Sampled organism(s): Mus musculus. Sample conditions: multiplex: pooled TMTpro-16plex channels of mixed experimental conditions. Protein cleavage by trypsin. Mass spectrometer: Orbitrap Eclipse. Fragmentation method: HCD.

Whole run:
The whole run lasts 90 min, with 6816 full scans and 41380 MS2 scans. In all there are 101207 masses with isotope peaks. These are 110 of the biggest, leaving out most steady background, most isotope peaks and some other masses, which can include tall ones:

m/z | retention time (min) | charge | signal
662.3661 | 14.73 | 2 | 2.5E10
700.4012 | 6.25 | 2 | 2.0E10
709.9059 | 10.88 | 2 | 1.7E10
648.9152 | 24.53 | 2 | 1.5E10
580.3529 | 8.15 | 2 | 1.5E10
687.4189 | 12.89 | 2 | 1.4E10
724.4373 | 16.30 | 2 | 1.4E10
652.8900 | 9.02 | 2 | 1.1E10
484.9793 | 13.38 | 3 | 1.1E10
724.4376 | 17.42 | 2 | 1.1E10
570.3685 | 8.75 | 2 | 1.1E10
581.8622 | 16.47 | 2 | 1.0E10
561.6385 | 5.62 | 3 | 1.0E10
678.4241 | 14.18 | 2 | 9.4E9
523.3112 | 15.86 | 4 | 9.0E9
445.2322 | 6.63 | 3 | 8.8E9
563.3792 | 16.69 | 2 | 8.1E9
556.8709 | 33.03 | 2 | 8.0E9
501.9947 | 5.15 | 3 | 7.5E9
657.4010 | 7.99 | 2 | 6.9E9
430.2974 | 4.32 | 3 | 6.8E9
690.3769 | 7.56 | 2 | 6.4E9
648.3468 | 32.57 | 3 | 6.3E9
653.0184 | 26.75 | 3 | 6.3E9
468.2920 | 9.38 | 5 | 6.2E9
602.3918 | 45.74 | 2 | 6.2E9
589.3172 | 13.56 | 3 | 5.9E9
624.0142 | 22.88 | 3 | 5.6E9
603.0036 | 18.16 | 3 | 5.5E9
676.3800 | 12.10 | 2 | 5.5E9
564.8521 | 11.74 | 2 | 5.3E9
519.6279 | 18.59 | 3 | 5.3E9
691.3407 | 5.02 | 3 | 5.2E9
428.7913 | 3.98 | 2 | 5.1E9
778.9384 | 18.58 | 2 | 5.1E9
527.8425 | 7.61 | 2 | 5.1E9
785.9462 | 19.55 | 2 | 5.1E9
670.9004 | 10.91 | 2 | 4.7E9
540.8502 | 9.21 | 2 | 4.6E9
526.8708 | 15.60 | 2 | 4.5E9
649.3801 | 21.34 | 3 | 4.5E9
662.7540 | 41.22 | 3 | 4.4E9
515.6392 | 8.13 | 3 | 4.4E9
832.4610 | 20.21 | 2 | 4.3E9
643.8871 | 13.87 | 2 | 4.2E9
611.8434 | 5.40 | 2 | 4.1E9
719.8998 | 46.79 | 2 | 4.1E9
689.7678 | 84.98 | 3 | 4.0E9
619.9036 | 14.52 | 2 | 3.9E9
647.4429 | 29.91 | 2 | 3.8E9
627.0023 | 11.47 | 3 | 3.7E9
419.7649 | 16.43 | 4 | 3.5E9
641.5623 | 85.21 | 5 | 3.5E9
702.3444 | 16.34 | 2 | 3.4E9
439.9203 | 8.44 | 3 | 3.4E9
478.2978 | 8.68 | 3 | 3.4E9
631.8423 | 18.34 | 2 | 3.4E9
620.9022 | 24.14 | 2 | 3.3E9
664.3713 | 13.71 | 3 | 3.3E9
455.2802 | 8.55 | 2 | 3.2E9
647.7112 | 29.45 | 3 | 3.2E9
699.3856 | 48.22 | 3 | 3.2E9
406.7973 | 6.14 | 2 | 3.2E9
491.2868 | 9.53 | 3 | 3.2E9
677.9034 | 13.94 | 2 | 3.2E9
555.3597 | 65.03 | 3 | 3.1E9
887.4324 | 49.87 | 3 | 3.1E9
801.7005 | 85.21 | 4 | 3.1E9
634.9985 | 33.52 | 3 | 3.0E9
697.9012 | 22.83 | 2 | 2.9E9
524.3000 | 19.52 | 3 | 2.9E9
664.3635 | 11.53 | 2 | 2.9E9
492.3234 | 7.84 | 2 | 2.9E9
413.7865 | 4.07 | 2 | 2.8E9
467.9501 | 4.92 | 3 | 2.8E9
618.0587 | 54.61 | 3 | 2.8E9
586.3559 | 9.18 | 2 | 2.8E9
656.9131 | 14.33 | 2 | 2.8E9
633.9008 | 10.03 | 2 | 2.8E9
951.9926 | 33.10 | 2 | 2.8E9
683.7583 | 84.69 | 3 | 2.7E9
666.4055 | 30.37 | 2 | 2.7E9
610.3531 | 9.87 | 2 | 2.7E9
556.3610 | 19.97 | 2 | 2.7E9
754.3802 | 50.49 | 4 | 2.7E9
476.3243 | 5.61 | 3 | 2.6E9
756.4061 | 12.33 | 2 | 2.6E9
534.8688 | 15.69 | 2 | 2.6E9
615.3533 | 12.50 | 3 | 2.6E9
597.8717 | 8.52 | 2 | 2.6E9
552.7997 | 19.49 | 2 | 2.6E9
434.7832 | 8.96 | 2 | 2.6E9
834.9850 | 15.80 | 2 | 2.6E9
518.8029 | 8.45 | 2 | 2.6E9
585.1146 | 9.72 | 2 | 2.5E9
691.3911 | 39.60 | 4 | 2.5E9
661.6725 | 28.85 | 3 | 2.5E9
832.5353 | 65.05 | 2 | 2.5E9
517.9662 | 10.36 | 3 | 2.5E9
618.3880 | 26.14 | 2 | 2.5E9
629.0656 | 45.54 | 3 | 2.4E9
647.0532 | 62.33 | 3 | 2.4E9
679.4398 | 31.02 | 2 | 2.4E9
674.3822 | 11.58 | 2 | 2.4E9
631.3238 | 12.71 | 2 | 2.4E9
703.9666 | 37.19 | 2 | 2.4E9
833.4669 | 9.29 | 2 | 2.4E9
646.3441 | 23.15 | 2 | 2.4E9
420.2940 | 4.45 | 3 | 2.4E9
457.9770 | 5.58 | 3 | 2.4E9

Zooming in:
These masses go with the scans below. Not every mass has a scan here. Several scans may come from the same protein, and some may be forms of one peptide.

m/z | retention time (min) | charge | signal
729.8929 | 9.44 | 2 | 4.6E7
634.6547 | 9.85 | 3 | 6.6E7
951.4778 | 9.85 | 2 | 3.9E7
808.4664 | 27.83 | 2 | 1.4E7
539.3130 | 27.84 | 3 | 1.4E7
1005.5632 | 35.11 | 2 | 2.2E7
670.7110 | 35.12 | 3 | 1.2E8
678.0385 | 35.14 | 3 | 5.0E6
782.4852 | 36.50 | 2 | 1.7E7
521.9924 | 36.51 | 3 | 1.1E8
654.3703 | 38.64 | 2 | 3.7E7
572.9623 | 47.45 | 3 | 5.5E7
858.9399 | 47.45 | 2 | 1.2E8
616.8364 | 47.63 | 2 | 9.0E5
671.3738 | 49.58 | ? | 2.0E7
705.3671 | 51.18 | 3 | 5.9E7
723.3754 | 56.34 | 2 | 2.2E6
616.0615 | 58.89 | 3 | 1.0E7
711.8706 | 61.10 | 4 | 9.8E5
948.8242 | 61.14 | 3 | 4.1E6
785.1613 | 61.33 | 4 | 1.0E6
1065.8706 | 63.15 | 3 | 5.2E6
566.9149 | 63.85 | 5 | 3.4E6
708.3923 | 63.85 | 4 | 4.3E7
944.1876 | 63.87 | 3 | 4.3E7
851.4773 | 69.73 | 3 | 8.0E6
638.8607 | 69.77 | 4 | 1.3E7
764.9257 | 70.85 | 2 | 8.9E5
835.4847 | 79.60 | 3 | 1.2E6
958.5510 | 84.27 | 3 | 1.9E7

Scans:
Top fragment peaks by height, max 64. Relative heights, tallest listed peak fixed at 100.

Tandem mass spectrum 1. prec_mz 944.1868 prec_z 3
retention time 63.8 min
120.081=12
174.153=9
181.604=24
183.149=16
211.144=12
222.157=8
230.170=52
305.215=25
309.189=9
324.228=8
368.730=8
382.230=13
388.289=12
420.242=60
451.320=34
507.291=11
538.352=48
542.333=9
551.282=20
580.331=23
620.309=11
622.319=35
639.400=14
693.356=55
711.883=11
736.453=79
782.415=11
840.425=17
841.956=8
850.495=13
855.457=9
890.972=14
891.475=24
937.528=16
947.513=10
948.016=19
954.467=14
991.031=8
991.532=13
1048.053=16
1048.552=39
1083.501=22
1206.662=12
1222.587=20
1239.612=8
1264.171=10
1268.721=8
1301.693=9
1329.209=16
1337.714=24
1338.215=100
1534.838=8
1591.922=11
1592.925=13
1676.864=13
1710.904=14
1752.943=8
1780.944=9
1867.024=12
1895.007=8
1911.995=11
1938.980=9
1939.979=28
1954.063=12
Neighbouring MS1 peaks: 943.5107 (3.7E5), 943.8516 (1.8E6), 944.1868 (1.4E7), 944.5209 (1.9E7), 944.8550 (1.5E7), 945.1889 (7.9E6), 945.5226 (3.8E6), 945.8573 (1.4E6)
Fragment annotation:
120.081 imm(F)
183.149 int. PI-CO
211.144 int. PI
305.215 whole tag
324.228 int. PII
368.730 y4++
420.242 b1
451.320 y1
538.352 y2
542.333 int. PIIFA
551.282 b2
620.309 b8++
622.319 b3
639.400 y3
693.356 b4
736.453 y4
840.425 b5
850.495 y5
855.457 b12++
890.972 b13++
891.475 b13++ isotope
937.528 y6
947.513 b14++
948.016 b14++ isotope
954.467 b6
991.031 b15++
991.532 b15++ isotope
1048.053 b16++
1048.552 b16++ isotope
1083.501 b7
1222.587 b8-NH3
1239.612 b8
1268.721 y9
1752.943 a13
1780.944 b13
Proposed peptide: (+304.21)-DMAAFNERPIIFALSNPTSK(+304.21) 0.99

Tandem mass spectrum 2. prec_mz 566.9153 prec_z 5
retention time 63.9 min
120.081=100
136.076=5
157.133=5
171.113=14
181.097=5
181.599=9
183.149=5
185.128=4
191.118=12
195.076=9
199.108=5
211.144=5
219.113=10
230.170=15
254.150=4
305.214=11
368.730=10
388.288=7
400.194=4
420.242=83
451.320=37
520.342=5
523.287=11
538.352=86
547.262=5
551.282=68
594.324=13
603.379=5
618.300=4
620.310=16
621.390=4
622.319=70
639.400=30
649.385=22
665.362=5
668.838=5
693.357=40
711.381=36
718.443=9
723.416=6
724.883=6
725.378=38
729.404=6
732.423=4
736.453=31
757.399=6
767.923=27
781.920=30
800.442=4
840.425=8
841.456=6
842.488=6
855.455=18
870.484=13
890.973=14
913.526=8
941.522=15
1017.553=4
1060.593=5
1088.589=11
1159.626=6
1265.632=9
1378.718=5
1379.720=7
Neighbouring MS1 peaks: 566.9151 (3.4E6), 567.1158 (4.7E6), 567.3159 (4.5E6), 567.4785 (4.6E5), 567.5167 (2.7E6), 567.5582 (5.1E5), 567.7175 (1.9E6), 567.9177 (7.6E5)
The same neutral mass as scan 1, in a different charge state and at about the same time. Shared peaks include scan 1's b8++, b12++, b13++, y1, y2, y3, y4 and y4++.
Fragment annotation:
120.081 imm(F)
157.133 int. AL-CO
171.113 int. PT-CO
181.097 int. PT-H2O
183.149 int. PI-CO
185.128 int. AL
191.118 int. AF-CO
199.108 int. PT
211.144 int. PI
219.113 int. AF
305.214 whole tag
368.730 y4++
400.194 int. NER
420.242 b1
451.320 y1
520.342 y2-H2O
523.287 a2
538.352 y2
547.262 int. FNER
551.282 b2
594.324 a3
620.310 b8++
621.390 y3-H2O
622.319 b3
639.400 y3
665.362 a4
668.838 b9++
693.357 b4
718.443 y4-H2O
725.378 b10++
736.453 y4
781.920 b11++
840.425 b5
855.455 b12++
890.973 b13++
1060.593 y16-H2O++
Proposed peptide: (+304.21)-DMAAFNERPIIFALSNPTSK(+304.21) 0.99

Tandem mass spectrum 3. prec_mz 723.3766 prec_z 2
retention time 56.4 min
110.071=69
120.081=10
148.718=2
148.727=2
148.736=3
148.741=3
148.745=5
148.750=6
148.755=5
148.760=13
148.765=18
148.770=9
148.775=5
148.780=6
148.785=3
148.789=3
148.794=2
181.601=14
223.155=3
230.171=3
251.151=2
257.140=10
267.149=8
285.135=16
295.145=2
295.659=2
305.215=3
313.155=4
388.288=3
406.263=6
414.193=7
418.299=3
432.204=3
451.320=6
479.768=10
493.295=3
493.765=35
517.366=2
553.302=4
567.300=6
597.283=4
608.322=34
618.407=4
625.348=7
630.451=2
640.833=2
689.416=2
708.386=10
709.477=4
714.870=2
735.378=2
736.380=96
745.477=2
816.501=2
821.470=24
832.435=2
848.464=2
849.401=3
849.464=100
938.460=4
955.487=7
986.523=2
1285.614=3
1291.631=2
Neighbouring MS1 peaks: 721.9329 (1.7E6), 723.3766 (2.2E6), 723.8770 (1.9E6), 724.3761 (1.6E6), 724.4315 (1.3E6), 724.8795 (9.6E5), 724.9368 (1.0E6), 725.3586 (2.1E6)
Fragment annotation:
110.071 imm(H)
120.081 imm(F)
223.155 int. IH-CO
251.151 int. IH
257.140 int. HF-CO
285.135 int. HF
295.145 y2-H2O
305.215 whole tag
313.155 y2
406.263 b1
432.204 int. HFF
493.295 b2
493.765 b6++
567.300 b7++
597.283 y4
608.322 b3
640.833 b8++
708.386 a4
736.380 b4
821.470 a5
832.435 b5-NH3
849.464 b5
986.523 b6
Proposed peptide: (+304.21)-TSDQIHFFF 0.99

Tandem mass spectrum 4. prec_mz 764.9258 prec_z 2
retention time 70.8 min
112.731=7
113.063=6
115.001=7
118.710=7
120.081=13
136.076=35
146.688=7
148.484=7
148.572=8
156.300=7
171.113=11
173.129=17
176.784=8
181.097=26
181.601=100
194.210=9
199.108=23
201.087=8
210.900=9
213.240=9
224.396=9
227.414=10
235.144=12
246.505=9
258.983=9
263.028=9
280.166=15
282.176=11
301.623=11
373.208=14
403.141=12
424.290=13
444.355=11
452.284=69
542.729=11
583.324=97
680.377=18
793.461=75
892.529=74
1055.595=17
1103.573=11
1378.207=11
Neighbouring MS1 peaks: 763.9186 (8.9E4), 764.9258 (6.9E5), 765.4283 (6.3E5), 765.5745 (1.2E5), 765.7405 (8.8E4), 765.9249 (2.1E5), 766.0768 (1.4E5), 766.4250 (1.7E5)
Fragment annotation:
120.081 imm(F)
136.076 imm(Y)
171.113 int. TP-CO
181.097 int. TP-H2O
199.108 int. TP
373.208 y4
424.290 a1
452.284 b1
583.324 b2
680.377 b3
793.461 b4
892.529 b5
1055.595 b6
Proposed peptide: (+304.21)-FMPIVYTPTVG 0.99

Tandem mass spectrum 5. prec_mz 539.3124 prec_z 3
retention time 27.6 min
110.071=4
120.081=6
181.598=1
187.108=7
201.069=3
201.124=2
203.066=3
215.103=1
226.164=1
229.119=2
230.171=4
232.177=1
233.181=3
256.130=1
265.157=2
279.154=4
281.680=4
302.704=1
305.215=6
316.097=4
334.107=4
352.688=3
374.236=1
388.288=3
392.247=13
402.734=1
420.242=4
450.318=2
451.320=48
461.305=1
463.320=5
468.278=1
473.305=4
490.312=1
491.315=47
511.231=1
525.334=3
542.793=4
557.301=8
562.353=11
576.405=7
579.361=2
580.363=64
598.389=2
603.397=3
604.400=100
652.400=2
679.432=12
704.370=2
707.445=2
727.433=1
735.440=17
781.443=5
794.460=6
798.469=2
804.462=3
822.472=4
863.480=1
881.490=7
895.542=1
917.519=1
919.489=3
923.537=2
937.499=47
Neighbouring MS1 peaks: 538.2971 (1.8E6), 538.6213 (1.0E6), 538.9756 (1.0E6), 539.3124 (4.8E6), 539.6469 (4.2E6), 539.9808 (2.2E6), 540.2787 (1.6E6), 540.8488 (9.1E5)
Fragment annotation:
187.108 int. DV-CO
201.124 int. VE-CO
203.066 int. SD
215.103 int. DV
226.164 y1++
229.119 int. VE
281.680 y2-H2O++
305.215 whole tag
316.097 int. MSD-H2O
334.107 int. MSD
392.247 b1
451.320 y1
463.320 a2
473.305 b2-H2O
491.315 b2
562.353 y2-H2O
576.405 a3
580.363 y2
604.400 b3
679.432 y3
707.445 a4
735.440 b4
794.460 y4
804.462 b5-H2O
822.472 b5
863.480 y5-H2O
881.490 y5
919.489 b6-H2O
937.499 b6
Proposed peptide: (+304.21)-SVLMSDVEK(+304.21) 0.99

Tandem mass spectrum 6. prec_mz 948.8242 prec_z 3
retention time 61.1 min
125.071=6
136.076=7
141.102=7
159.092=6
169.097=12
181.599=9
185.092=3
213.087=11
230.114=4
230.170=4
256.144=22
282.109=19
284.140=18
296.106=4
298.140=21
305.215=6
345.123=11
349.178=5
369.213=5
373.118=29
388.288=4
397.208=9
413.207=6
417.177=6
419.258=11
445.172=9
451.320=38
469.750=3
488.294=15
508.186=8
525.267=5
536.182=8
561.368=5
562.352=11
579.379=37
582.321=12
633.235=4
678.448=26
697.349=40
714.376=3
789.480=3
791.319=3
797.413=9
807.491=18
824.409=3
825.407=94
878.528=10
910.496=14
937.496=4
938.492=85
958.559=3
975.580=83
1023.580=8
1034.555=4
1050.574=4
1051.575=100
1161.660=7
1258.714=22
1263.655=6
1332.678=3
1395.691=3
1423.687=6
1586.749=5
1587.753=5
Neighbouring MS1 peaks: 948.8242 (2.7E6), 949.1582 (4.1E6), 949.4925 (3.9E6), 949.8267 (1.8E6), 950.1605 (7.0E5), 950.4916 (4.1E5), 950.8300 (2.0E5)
Fragment annotation:
136.076 imm(Y)
141.102 int. PA-CO
159.092 imm(W)
169.097 int. PA
185.092 int. PD-CO
213.087 int. PD
256.144 int. PW-CO
284.140 int. PW
298.140 int. PAE
305.215 whole tag
373.118 int. PDC(+57.02)
397.208 int. PAEV
419.258 b1
451.320 y1
488.294 y6++
525.267 int. PAEVQ
536.182 int. PDC(+57.02)Y
561.368 y2-H2O
562.352 y2-NH3
579.379 y2
582.321 b2
633.235 int. PDC(+57.02)YP
678.448 y3
697.349 b3
789.480 y4-H2O
797.413 a4
807.491 y4
825.407 b4
878.528 y5
910.496 a5
938.492 b5
958.559 y6-NH3
975.580 y6
1023.580 a6
1034.555 b6-NH3
1051.575 b6
1161.660 y7
1258.714 y8
1263.655 b8
1395.691 a9
1423.687 b9
1586.749 b10
1587.753 b10 isotope
Proposed peptide: (+304.21)-NYDQILPDC(+57.02)YPWPAEVQK(+304.21) 0.99

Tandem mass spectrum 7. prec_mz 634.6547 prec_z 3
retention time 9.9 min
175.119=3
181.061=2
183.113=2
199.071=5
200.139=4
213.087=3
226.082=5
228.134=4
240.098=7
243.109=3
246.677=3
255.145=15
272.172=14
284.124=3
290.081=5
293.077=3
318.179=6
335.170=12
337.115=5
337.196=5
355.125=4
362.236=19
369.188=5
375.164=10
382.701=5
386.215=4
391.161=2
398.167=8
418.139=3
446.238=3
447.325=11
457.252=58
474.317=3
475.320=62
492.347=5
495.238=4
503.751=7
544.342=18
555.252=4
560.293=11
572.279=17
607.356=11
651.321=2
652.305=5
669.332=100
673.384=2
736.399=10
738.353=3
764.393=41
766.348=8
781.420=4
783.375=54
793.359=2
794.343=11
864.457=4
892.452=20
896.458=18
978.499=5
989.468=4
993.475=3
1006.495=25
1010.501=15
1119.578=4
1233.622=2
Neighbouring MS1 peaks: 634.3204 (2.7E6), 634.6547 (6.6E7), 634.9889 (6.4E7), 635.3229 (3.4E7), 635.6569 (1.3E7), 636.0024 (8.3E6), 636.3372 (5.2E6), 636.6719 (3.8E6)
Fragment annotation:
175.119 y1
200.139 int. NL-CO
213.087 int. PD
228.134 int. NL
243.109 int. QN
255.145 y2-NH3
272.172 y2
284.124 int. PDA
290.081 int. C(+57.02)E
335.170 y6++
362.236 b1
369.188 y3-NH3
386.215 y3
398.167 int. NPDA
418.139 int. C(+57.02)EQ
447.325 a2
457.252 y4
475.320 b2
555.252 y5-NH3
572.279 y5
607.356 a3
651.321 y6-H2O
652.305 y6-NH3
669.332 y6
736.399 a4
764.393 b4
766.348 y7-NH3
783.375 y7
864.457 a5
892.452 b5
896.458 y8
978.499 a6
989.468 b6-NH3
993.475 y9-NH3
1006.495 b6
1010.501 y9
1119.578 b7
1233.622 b8
Proposed peptide: (+304.21)-GLC(+57.02)EQNLNPDANPR 0.99

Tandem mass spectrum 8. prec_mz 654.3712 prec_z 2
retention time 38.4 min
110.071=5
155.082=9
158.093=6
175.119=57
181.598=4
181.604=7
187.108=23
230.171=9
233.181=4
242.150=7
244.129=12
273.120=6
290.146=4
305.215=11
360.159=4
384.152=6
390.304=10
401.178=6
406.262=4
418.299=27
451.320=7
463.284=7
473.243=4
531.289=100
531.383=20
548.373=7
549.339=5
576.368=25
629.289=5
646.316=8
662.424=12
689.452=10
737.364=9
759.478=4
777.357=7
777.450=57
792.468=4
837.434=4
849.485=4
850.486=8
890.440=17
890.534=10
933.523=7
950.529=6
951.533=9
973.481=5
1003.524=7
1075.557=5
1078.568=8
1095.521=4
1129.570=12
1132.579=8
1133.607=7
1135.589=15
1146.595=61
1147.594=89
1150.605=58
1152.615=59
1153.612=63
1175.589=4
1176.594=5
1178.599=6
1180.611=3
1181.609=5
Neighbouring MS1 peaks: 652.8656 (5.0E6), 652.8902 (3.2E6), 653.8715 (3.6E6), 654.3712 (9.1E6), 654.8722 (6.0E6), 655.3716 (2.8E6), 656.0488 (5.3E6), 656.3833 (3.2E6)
Fragment annotation:
158.093 y1-NH3
175.119 y1
273.120 y2-NH3
290.146 y2
305.215 whole tag
360.159 int. LMD
390.304 a1
401.178 y3-NH3
418.299 b1
473.243 int. LMDL
531.289 y4
531.383 b2
629.289 y5-NH3
646.316 y5
662.424 b3
777.357 y6
777.450 b4
890.440 y7
890.534 b5
Proposed peptide: (+304.21)-LLMDLQDR 0.99

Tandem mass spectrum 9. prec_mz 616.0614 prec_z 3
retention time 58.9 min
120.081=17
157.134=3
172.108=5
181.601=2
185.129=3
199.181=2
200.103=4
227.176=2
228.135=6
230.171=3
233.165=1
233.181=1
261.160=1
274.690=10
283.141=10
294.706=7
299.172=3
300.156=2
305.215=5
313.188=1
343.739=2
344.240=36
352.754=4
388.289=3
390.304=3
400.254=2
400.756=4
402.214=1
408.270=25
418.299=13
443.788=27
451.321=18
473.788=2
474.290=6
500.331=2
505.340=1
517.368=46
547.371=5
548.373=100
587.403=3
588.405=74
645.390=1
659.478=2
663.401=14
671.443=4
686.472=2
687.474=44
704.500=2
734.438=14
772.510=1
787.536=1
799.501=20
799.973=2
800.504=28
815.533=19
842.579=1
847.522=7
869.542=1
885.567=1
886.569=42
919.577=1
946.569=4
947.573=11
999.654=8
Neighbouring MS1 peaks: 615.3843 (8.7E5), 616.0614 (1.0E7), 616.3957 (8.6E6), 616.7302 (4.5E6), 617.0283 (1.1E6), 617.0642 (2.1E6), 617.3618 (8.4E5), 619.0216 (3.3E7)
Fragment annotation:
157.134 int. AI-CO
172.108 int. QA-CO
185.129 int. AI
199.181 int. II-CO
200.103 int. QA
227.176 int. II
228.135 int. VQ
274.690 y2++
299.172 int. AVQ
300.156 int. IAD
305.215 whole tag
313.188 int. QAI
390.304 a1
418.299 b1
451.321 y1
517.368 b2
548.373 y2
588.405 b3
645.390 y3-H2O
659.478 a4
663.401 y3
687.474 b4
734.438 y4
787.536 a5
815.533 b5
847.522 y5
869.542 b6-NH3
886.569 b6
999.654 b7
Proposed peptide: (+304.21)-IVAVQAIIADPK(+304.21) 0.99

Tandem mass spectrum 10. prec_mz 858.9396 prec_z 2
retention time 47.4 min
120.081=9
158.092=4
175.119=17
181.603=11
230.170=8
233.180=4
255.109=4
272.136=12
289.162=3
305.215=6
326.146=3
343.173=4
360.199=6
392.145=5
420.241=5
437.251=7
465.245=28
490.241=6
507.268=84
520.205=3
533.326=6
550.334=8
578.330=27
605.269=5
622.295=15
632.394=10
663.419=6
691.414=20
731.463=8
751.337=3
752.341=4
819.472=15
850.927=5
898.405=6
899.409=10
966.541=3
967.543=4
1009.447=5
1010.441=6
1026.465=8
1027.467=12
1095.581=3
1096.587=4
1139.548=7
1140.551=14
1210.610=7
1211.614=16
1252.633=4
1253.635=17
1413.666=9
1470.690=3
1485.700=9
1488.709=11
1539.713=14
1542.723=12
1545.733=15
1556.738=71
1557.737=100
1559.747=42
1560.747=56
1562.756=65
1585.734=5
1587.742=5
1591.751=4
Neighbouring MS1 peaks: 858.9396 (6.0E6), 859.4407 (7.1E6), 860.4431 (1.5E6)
Fragment annotation:
120.081 imm(F)
158.092 y1-NH3
175.119 y1
272.136 y2-NH3
289.162 y2
305.215 whole tag
343.173 y3-NH3
360.199 y3
392.145 int. FED
437.251 a1
465.245 b1
490.241 y4-NH3
507.268 y4
520.205 int. QFED
550.334 a2
578.330 b2
605.269 y5-NH3
622.295 y5
663.419 a3
691.414 b3
751.337 y6
819.472 b4
898.405 y7
966.541 b5
967.543 b5 isotope
1009.447 y8-NH3
1026.465 y8
1095.581 b6
1139.548 y9
1210.610 b7
1252.633 y10
Proposed peptide: (+304.21)-C(+57.02)LIQFEDFANR 0.99

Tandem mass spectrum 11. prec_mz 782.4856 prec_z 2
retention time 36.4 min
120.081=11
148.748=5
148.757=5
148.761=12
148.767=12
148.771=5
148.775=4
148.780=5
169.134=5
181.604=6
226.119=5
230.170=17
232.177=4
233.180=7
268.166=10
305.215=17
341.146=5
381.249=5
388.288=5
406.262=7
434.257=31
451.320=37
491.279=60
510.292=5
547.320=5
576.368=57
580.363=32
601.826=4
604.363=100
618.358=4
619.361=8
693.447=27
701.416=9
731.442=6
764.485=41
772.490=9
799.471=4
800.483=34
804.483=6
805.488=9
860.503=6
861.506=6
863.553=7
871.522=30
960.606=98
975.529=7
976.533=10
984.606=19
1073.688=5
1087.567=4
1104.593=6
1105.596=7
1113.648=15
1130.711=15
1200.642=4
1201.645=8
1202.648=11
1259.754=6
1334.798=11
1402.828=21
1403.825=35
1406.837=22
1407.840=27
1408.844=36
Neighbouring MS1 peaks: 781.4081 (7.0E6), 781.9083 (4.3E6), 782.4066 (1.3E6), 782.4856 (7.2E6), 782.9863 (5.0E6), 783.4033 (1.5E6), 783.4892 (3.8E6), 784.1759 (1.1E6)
Fragment annotation:
268.166 int. GLP
305.215 whole tag
381.249 int. LPVA
406.262 a1
434.257 b1
451.320 y1
491.279 b2
510.292 int. PVALE
576.368 a3
580.363 y2
604.363 b3
693.447 y3
701.416 b4
764.485 y4
772.490 a5
800.483 b5
863.553 y5
871.522 b6
960.606 y6
984.606 b7
1073.688 y7
1113.648 b8
1130.711 y8
Proposed peptide: (+304.21)-EGLPVALEK(+304.21) 0.99

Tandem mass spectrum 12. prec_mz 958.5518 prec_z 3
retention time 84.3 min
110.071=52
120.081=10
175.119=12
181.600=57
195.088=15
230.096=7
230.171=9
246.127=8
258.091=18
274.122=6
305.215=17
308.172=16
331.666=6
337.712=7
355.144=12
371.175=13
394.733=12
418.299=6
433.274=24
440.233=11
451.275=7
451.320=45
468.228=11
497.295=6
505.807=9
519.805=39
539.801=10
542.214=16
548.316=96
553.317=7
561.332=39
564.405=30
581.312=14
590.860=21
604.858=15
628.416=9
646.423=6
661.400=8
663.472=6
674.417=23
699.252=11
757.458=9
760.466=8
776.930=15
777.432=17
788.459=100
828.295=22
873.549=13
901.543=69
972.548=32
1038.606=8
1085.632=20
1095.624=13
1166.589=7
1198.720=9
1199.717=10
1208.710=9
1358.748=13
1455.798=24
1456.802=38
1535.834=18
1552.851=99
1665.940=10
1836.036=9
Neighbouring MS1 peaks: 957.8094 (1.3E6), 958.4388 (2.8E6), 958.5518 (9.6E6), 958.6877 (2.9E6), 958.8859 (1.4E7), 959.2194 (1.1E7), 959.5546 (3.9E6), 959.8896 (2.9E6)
Fragment annotation:
110.071 imm(H)
175.119 y1
195.088 int. HG
230.096 int. PC(+57.02)-CO
246.127 int. C(+57.02)I-CO
258.091 int. PC(+57.02)
274.122 int. C(+57.02)I
305.215 whole tag
308.172 int. IHG
355.144 int. PPC(+57.02)
371.175 int. PC(+57.02)I
433.274 b1
468.228 int. LPPC(+57.02)
519.805 b6++
539.801 b7-NH3++
548.316 b7++
561.332 b2
581.312 int. PPC(+57.02)II
590.860 y10-H2O++
604.858 b8++
628.416 y5
646.423 a3
661.400 b9++
674.417 b3
757.458 y6
760.466 a4
776.930 y13++
777.432 y13++ isotope
788.459 b4
873.549 a5
901.543 b5
972.548 y8
1038.606 b6
1085.632 y9
1095.624 b7
1198.720 y10
1199.717 y10 isotope
1208.710 b8
1358.748 y11
1455.798 y12
1456.802 y12 isotope
1535.834 y13-NH3
1552.851 y13
1665.940 y14
1836.036 y16
Proposed peptide: (+304.21)-QQLNIHGLLPPC(+57.02)IISQELQVLR 0.99

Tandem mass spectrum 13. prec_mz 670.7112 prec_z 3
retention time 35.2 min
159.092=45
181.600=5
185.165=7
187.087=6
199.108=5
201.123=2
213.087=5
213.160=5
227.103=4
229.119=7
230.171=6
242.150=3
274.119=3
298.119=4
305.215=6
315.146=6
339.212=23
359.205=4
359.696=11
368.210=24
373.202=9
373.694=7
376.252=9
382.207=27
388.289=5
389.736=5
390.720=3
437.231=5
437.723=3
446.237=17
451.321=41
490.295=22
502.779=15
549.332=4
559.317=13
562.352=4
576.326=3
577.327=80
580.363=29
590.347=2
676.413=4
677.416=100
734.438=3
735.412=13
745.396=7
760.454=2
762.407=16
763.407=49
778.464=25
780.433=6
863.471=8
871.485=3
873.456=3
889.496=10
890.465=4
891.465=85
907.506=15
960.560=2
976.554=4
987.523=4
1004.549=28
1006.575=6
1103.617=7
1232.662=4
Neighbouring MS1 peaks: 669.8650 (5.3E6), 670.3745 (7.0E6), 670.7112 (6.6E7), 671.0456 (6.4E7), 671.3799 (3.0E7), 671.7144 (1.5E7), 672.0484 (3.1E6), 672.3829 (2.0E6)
Fragment annotation:
159.092 imm(W)
185.165 int. LV-CO
199.108 int. TP
201.123 int. VE-CO
213.160 int. LV
227.103 int. PE
229.119 int. VE
242.150 int. QL
274.119 int. SW
305.215 whole tag
315.146 int. WQ
339.212 y3++
376.252 b1
389.736 y4++
451.321 y1
490.295 b2
549.332 a3
559.317 b3-H2O
562.352 y2-H2O
577.327 b3
580.363 y2
677.416 y3
735.412 a4
745.396 b4-H2O
760.454 y4-H2O
763.407 b4
778.464 y4
863.471 a5
873.456 b5-H2O
889.496 y5-H2O
891.465 b5
907.506 y5
976.554 a6
987.523 b6-NH3
1004.549 b6
1006.575 y6
1103.617 b7
1232.662 b8
Proposed peptide: (+304.21)-ANSWQLVETPEK(+304.21) 0.99

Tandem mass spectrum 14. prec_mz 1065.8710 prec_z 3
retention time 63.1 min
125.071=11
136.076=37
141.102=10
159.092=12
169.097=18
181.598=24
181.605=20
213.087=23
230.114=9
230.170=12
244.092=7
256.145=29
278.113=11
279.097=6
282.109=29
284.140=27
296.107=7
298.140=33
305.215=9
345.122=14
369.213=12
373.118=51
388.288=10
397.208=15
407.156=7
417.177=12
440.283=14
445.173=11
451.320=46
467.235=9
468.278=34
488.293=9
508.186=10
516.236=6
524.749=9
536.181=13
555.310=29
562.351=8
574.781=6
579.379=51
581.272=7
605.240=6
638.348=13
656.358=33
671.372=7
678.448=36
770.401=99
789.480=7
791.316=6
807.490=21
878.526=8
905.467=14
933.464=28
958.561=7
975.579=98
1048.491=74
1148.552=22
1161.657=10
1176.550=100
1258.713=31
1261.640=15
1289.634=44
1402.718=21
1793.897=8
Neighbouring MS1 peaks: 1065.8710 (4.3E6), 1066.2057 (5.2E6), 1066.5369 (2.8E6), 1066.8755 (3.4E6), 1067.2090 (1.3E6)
Against scan 6, this peptide measures about 351.14 Da heavier. Recurring here: that scan's y2, y3, y4, y5, y6, y6++, y7 and y8. Moved by the same mass: scan 6's b1 to 770.401 (b4 here), b2 to 933.464 (b5 here), b3 to 1048.491 (b6 here), b4 to 1176.550 (b7 here), b5 to 1289.634 (b8 here).
Fragment annotation:
136.076 imm(Y)
141.102 int. PA-CO
159.092 imm(W)
169.097 int. PA
213.087 int. PD
244.092 int. DQ
256.145 int. PW-CO
278.113 int. NY
279.097 int. YD
284.140 int. PW
298.140 int. PAE
305.215 whole tag
373.118 int. PDC(+57.02)
397.208 int. PAEV
407.156 int. YDQ
440.283 a1
451.320 y1
468.278 b1
488.293 y6++
536.181 int. PDC(+57.02)Y
555.310 b2
562.351 y2-NH3
579.379 y2
581.272 int. PWPAE
638.348 b3-H2O
656.358 b3
678.448 y3
770.401 b4
789.480 y4-H2O
807.490 y4
878.526 y5
905.467 a5
933.464 b5
958.561 y6-NH3
975.579 y6
1048.491 b6
1148.552 a7
1161.657 y7
1176.550 b7
1258.713 y8
1261.640 a8
1289.634 b8
1402.718 b9
1793.897 y12
Proposed peptide: (+304.21)-YSTNYDQILPDC(+57.02)YPWPAEVQK(+304.21) 0.99

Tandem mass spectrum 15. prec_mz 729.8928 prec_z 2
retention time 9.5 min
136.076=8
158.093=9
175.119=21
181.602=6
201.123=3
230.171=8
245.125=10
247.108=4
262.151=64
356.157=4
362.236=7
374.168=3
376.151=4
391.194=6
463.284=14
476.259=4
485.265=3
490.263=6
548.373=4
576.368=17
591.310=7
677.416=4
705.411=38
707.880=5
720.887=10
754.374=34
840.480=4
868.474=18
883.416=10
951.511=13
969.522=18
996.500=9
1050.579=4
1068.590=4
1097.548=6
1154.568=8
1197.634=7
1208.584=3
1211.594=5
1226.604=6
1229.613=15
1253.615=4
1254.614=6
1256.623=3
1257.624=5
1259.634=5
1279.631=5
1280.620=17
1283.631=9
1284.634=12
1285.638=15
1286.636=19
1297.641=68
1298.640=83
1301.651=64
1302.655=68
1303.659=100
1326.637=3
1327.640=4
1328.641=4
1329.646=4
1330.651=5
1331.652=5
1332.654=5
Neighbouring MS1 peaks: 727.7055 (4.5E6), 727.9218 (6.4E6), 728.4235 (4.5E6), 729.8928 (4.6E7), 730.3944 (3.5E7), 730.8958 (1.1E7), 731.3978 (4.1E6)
Fragment annotation:
136.076 imm(Y)
158.093 y1-NH3
175.119 y1
245.125 y2-NH3
262.151 y2
362.236 b1
374.168 y3-NH3
391.194 y3
463.284 b2
490.263 y4
548.373 a3
576.368 b3
591.310 y5
677.416 a4
705.411 b4
720.887 precursor-H2O++
754.374 y6
840.480 a5
868.474 b5
883.416 y7
951.511 b6-H2O
969.522 b6
996.500 y8
1050.579 b7-H2O
1068.590 b7
1097.548 y9
1197.634 b8
Proposed peptide: (+304.21)-GTIEYTVESR 0.99

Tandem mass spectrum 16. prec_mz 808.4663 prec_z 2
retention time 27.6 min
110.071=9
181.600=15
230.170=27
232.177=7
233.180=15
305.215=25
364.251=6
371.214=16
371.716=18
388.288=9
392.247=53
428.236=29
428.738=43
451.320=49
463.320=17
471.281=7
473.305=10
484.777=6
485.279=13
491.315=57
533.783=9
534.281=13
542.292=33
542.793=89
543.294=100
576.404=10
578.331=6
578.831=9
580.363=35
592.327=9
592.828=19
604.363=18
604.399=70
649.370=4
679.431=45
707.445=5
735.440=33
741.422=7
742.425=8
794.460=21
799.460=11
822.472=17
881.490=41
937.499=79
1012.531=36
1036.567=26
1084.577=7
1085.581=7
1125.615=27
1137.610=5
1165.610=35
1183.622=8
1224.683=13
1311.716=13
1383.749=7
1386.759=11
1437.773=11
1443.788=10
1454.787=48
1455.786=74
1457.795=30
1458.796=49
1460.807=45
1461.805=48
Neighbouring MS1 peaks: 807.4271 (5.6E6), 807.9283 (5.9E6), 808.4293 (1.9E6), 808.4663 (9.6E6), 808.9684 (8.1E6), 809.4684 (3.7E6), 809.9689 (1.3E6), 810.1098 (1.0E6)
Same neutral mass as scan 5, at another charge and at about the same time. Recurring here: scan 5's b4, b5, b6, y1, y2, y3, y4 and y5.
Fragment annotation:
305.215 whole tag
364.251 a1
392.247 b1
451.320 y1
463.320 a2
473.305 b2-H2O
491.315 b2
576.404 a3
580.363 y2
604.399 b3
679.431 y3
707.445 a4
735.440 b4
794.460 y4
799.460 precursor-H2O++
822.472 b5
881.490 y5
937.499 b6
1012.531 y6
1036.567 b7
1125.615 y7
1137.610 a8
1165.610 b8
1224.683 y8
Proposed peptide: (+304.21)-SVLMSDVEK(+304.21) 0.99

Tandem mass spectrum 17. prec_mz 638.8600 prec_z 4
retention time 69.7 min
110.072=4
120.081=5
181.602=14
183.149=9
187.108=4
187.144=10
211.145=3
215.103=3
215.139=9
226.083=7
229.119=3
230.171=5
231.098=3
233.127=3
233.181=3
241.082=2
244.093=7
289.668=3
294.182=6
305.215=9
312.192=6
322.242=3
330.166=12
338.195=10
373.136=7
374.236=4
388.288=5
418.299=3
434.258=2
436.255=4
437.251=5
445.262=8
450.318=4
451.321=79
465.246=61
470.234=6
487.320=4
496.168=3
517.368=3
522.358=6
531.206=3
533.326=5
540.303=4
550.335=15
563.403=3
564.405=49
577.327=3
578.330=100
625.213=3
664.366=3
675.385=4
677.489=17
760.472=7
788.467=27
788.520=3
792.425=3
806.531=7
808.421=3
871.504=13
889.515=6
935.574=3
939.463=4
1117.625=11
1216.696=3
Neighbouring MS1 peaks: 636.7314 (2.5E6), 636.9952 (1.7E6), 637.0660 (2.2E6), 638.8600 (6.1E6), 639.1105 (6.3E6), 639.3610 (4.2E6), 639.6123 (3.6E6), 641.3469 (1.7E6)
Fragment annotation:
183.149 int. LP-CO
187.108 int. DV-CO
187.144 int. IT-CO
211.145 int. LP
215.103 int. DV
215.139 int. IT
226.083 int. EN-H2O
229.119 int. LD
231.098 int. TE
244.093 int. EN
294.182 int. PIT-H2O
305.215 whole tag
312.192 int. PIT
330.166 int. TLD
373.136 int. ENE
437.251 a1
451.321 y1
465.246 b1
540.303 int. PITLD
550.335 a2
564.405 y2
578.330 b2
675.385 b3
677.489 y3
760.472 a4
788.467 b4
788.520 y4-H2O
806.531 y4
871.504 b5-H2O
889.515 b5
935.574 y5
1117.625 b7
1216.696 b8
Proposed peptide: (+304.21)-C(+57.02)LPITLDVGTENEELLK(+304.21) 0.99

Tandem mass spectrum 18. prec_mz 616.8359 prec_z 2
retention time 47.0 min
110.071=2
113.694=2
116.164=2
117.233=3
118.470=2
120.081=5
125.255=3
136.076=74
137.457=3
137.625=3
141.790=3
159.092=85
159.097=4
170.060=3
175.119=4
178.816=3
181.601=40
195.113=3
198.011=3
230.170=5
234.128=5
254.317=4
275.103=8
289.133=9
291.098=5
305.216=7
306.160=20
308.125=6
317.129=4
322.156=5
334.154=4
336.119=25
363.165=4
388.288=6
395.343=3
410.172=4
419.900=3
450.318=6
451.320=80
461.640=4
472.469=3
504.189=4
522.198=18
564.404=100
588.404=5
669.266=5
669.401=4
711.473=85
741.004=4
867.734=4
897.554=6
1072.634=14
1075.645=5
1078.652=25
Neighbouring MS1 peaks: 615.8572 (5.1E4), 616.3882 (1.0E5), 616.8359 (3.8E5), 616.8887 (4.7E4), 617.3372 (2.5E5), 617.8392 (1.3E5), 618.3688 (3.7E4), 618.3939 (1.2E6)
Fragment annotation:
120.081 imm(F)
136.076 imm(Y)
159.092 imm(W)
305.216 whole tag
306.160 int. WF-CO
308.125 a3
334.154 int. WF
336.119 b3
451.320 y1
504.189 b4-H2O
522.198 b4
564.404 y2
669.266 b5
711.473 y3
897.554 y4
Proposed peptide: DGYWFLK(+304.21) 0.90

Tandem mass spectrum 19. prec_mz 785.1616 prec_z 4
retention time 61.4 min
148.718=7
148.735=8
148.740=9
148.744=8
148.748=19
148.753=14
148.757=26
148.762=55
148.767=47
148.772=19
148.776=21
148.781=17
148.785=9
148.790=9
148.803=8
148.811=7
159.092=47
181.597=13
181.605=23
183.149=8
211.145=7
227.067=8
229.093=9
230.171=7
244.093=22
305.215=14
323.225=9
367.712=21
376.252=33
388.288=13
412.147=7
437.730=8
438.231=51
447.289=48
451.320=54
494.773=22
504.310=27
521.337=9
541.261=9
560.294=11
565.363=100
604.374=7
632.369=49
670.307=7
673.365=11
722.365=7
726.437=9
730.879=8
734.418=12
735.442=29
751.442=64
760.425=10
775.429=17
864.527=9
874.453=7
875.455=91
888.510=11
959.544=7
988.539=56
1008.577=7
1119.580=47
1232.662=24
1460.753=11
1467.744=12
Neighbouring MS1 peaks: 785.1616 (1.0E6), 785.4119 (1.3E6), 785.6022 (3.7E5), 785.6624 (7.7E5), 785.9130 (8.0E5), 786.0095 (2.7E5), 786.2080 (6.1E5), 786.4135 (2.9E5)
Fragment annotation:
159.092 imm(W)
183.149 int. PL-CO
211.145 int. PL
229.093 int. NN
244.093 int. QD
305.215 whole tag
367.712 y3-NH3++
376.252 b1
447.289 b2
451.320 y1
504.310 b3
541.261 int. PLSQD
565.363 y2
604.374 a4
632.369 b4
670.307 int. PLSQDE
734.418 y3-NH3
751.442 y3
760.425 b5
864.527 y4
875.455 b6
988.539 b7
1008.577 y6
1119.580 b8
1232.662 b9
1460.753 b11
1467.744 y10
Proposed peptide: (+304.21)-AAGQQDLMINNPLSQDEGSLWNK(+304.21) 0.99

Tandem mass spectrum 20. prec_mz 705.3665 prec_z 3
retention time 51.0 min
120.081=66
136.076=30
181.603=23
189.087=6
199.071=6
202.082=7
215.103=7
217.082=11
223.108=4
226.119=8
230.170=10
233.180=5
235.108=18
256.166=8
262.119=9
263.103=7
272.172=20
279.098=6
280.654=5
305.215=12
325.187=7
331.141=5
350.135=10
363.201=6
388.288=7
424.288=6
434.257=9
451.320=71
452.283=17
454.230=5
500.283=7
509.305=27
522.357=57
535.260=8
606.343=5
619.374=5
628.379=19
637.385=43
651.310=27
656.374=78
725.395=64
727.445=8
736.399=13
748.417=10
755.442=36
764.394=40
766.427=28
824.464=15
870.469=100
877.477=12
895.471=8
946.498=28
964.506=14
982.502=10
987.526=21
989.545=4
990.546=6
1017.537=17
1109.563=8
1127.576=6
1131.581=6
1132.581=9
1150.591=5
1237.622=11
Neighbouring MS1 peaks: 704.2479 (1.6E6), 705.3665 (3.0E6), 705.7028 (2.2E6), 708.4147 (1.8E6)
Fragment annotation:
136.076 imm(Y)
272.172 y2
305.215 whole tag
325.187 int. VPQ
363.201 y6++
434.257 b1
454.230 int. PQVE
500.283 y4
651.310 b3
725.395 y6
736.399 a4
764.394 b4
824.464 y7
877.477 b5
946.498 b6-H2O
964.506 b6
987.526 y8
1109.563 b7-H2O
1127.576 b7
1132.581 y9-H2O
1150.591 y9
1237.622 y10
Proposed peptide: (+304.21)-EC(+57.02)GLLSYYVPQVEPR 0.99

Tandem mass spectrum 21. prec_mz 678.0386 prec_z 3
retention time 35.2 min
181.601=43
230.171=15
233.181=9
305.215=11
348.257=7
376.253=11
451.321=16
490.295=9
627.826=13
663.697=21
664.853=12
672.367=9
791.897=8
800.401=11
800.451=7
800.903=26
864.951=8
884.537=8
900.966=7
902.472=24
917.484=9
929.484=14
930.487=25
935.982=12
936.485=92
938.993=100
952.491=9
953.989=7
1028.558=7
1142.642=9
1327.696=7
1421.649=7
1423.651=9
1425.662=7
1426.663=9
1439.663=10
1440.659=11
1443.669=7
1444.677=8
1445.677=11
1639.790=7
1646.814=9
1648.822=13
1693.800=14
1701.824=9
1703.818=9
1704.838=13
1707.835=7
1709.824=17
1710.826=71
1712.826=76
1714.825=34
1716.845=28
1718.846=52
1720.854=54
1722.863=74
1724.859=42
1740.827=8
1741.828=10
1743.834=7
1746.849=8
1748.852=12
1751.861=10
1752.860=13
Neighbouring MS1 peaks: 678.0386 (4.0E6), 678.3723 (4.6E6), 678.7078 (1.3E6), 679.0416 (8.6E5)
Fragment annotation:
305.215 whole tag
348.257 a1
376.253 b1
451.321 y1
490.295 b2
672.367 precursor-NH3+++
929.484 y5
1028.558 y6
Proposed peptide: (+304.21)-ANSWQLVETPEK(+304.21) with a sodium ion in place of a proton (+21.982 Da) (unlocalised) 0.40

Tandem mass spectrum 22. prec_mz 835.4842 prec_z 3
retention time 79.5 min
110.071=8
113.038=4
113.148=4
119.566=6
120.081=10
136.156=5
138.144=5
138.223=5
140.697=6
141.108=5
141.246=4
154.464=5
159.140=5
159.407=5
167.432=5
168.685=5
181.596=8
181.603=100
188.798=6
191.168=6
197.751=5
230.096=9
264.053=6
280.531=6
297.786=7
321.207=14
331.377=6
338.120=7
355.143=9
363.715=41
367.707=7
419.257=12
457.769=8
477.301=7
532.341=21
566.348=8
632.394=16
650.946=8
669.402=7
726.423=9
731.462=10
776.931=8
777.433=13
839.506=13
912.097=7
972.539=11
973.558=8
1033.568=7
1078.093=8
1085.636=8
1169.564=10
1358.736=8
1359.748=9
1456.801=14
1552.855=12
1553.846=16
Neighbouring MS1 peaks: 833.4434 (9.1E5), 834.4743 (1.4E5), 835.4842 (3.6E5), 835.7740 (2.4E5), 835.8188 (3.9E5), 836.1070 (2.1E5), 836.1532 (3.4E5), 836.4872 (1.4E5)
Against scan 12, the neutral mass is about 369.20 Da lighter. Shared peaks include that scan's y9, y11, y13 and y13++. Moved by the same mass, divided by the ion's charge: that scan's b4 to 419.257 (b1 here), b5 to 532.341 (b2 here), b6 to 669.402 (b3 here), b7 to 726.423 (b4 here), b7++ to 363.715 (b4++ here).
Fragment annotation:
110.071 imm(H)
355.143 int. PPC(+57.02)
363.715 b4++
419.257 b1
532.341 b2
669.402 b3
726.423 b4
776.931 y13++
777.433 y13++ isotope
839.506 b5
1085.636 y9
1358.736 y11
1359.748 y11 isotope
1552.855 y13
1553.846 y13 isotope
Proposed peptide: (+304.21)-NIHGLLPPC(+57.02)IISQELQVLR 0.99

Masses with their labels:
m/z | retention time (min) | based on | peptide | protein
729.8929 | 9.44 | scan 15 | (+304.21)-GTIEYTVESR | Oxr1
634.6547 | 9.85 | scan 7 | (+304.21)-GLC(+57.02)EQNLNPDANPR | Dlgap4
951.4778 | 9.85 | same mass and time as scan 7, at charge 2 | (+304.21)-GLC(+57.02)EQNLNPDANPR | Dlgap4
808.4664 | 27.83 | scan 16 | (+304.21)-SVLMSDVEK(+304.21) | Me1
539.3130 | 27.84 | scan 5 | (+304.21)-SVLMSDVEK(+304.21) | Me1
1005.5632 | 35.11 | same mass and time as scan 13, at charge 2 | (+304.21)-ANSWQLVETPEK(+304.21) | Dlgap4
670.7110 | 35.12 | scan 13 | (+304.21)-ANSWQLVETPEK(+304.21) | Dlgap4
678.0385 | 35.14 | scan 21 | (+304.21)-ANSWQLVETPEK(+304.21) with a sodium ion in place of a proton (+21.982 Da) (unlocalised) (only a guess) | Dlgap4, if the peptide is right
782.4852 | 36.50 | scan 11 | (+304.21)-EGLPVALEK(+304.21) | RTRAF
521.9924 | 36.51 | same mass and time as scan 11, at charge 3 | (+304.21)-EGLPVALEK(+304.21) | RTRAF
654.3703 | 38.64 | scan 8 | (+304.21)-LLMDLQDR | Me1
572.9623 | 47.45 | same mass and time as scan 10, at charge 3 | (+304.21)-C(+57.02)LIQFEDFANR | Me1
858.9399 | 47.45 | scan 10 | (+304.21)-C(+57.02)LIQFEDFANR | Me1
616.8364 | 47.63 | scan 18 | DGYWFLK(+304.21) | Dlgap4
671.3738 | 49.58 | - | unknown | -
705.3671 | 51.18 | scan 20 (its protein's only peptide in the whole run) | (+304.21)-EC(+57.02)GLLSYYVPQVEPR | Mrps18b (rests on one peptide)
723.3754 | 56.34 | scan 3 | (+304.21)-TSDQIHFFF | SERPINC1 of Bos taurus, a contaminant
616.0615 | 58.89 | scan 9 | (+304.21)-IVAVQAIIADPK(+304.21) | RTRAF
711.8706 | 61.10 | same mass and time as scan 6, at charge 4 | (+304.21)-NYDQILPDC(+57.02)YPWPAEVQK(+304.21) | Me1
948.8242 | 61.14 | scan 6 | (+304.21)-NYDQILPDC(+57.02)YPWPAEVQK(+304.21) | Me1
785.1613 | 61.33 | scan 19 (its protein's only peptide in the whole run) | (+304.21)-AAGQQDLMINNPLSQDEGSLWNK(+304.21) | Tbc1d5 (rests on one peptide)
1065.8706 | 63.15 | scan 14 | (+304.21)-YSTNYDQILPDC(+57.02)YPWPAEVQK(+304.21) | Me1
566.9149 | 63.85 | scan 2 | (+304.21)-DMAAFNERPIIFALSNPTSK(+304.21) | Me1
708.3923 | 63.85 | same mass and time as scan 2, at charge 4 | (+304.21)-DMAAFNERPIIFALSNPTSK(+304.21) | Me1
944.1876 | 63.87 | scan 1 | (+304.21)-DMAAFNERPIIFALSNPTSK(+304.21) | Me1
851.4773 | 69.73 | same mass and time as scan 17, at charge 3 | (+304.21)-C(+57.02)LPITLDVGTENEELLK(+304.21) | Me1
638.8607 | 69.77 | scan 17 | (+304.21)-C(+57.02)LPITLDVGTENEELLK(+304.21) | Me1
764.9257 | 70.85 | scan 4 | (+304.21)-FMPIVYTPTVG | Me1 (or a close relative)
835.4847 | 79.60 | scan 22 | (+304.21)-NIHGLLPPC(+57.02)IISQELQVLR | Me1
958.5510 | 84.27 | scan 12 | (+304.21)-QQLNIHGLLPPC(+57.02)IISQELQVLR | Me1

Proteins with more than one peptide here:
- Scans 1, 2, 4, 5, 6, 8, 10, 12, 14, 16, 17 and 22: 10 peptides of NADP-dependent malic enzyme (Me1, P06801). These scans cover residues 36-57, 74-81, 88-107, 188-204, 240-250, 393-412 and 545-565 of its 572 residues. 1 of the peptides could also come from a close relative.
- Scans 7, 13 and 18: 3 peptides of Disks large-associated protein 4 (Dlgap4, B1AZP2). These scans cover residues 803-809, 862-875 and 907-918 of its 992 residues. Scan 21 may belong here too.
- Scans 9 and 11: 2 peptides of RNA transcription, translation and transport factor protein (RTRAF, Q9CQE8). These scans cover residues 177-185 and 223-234 of its 244 residues.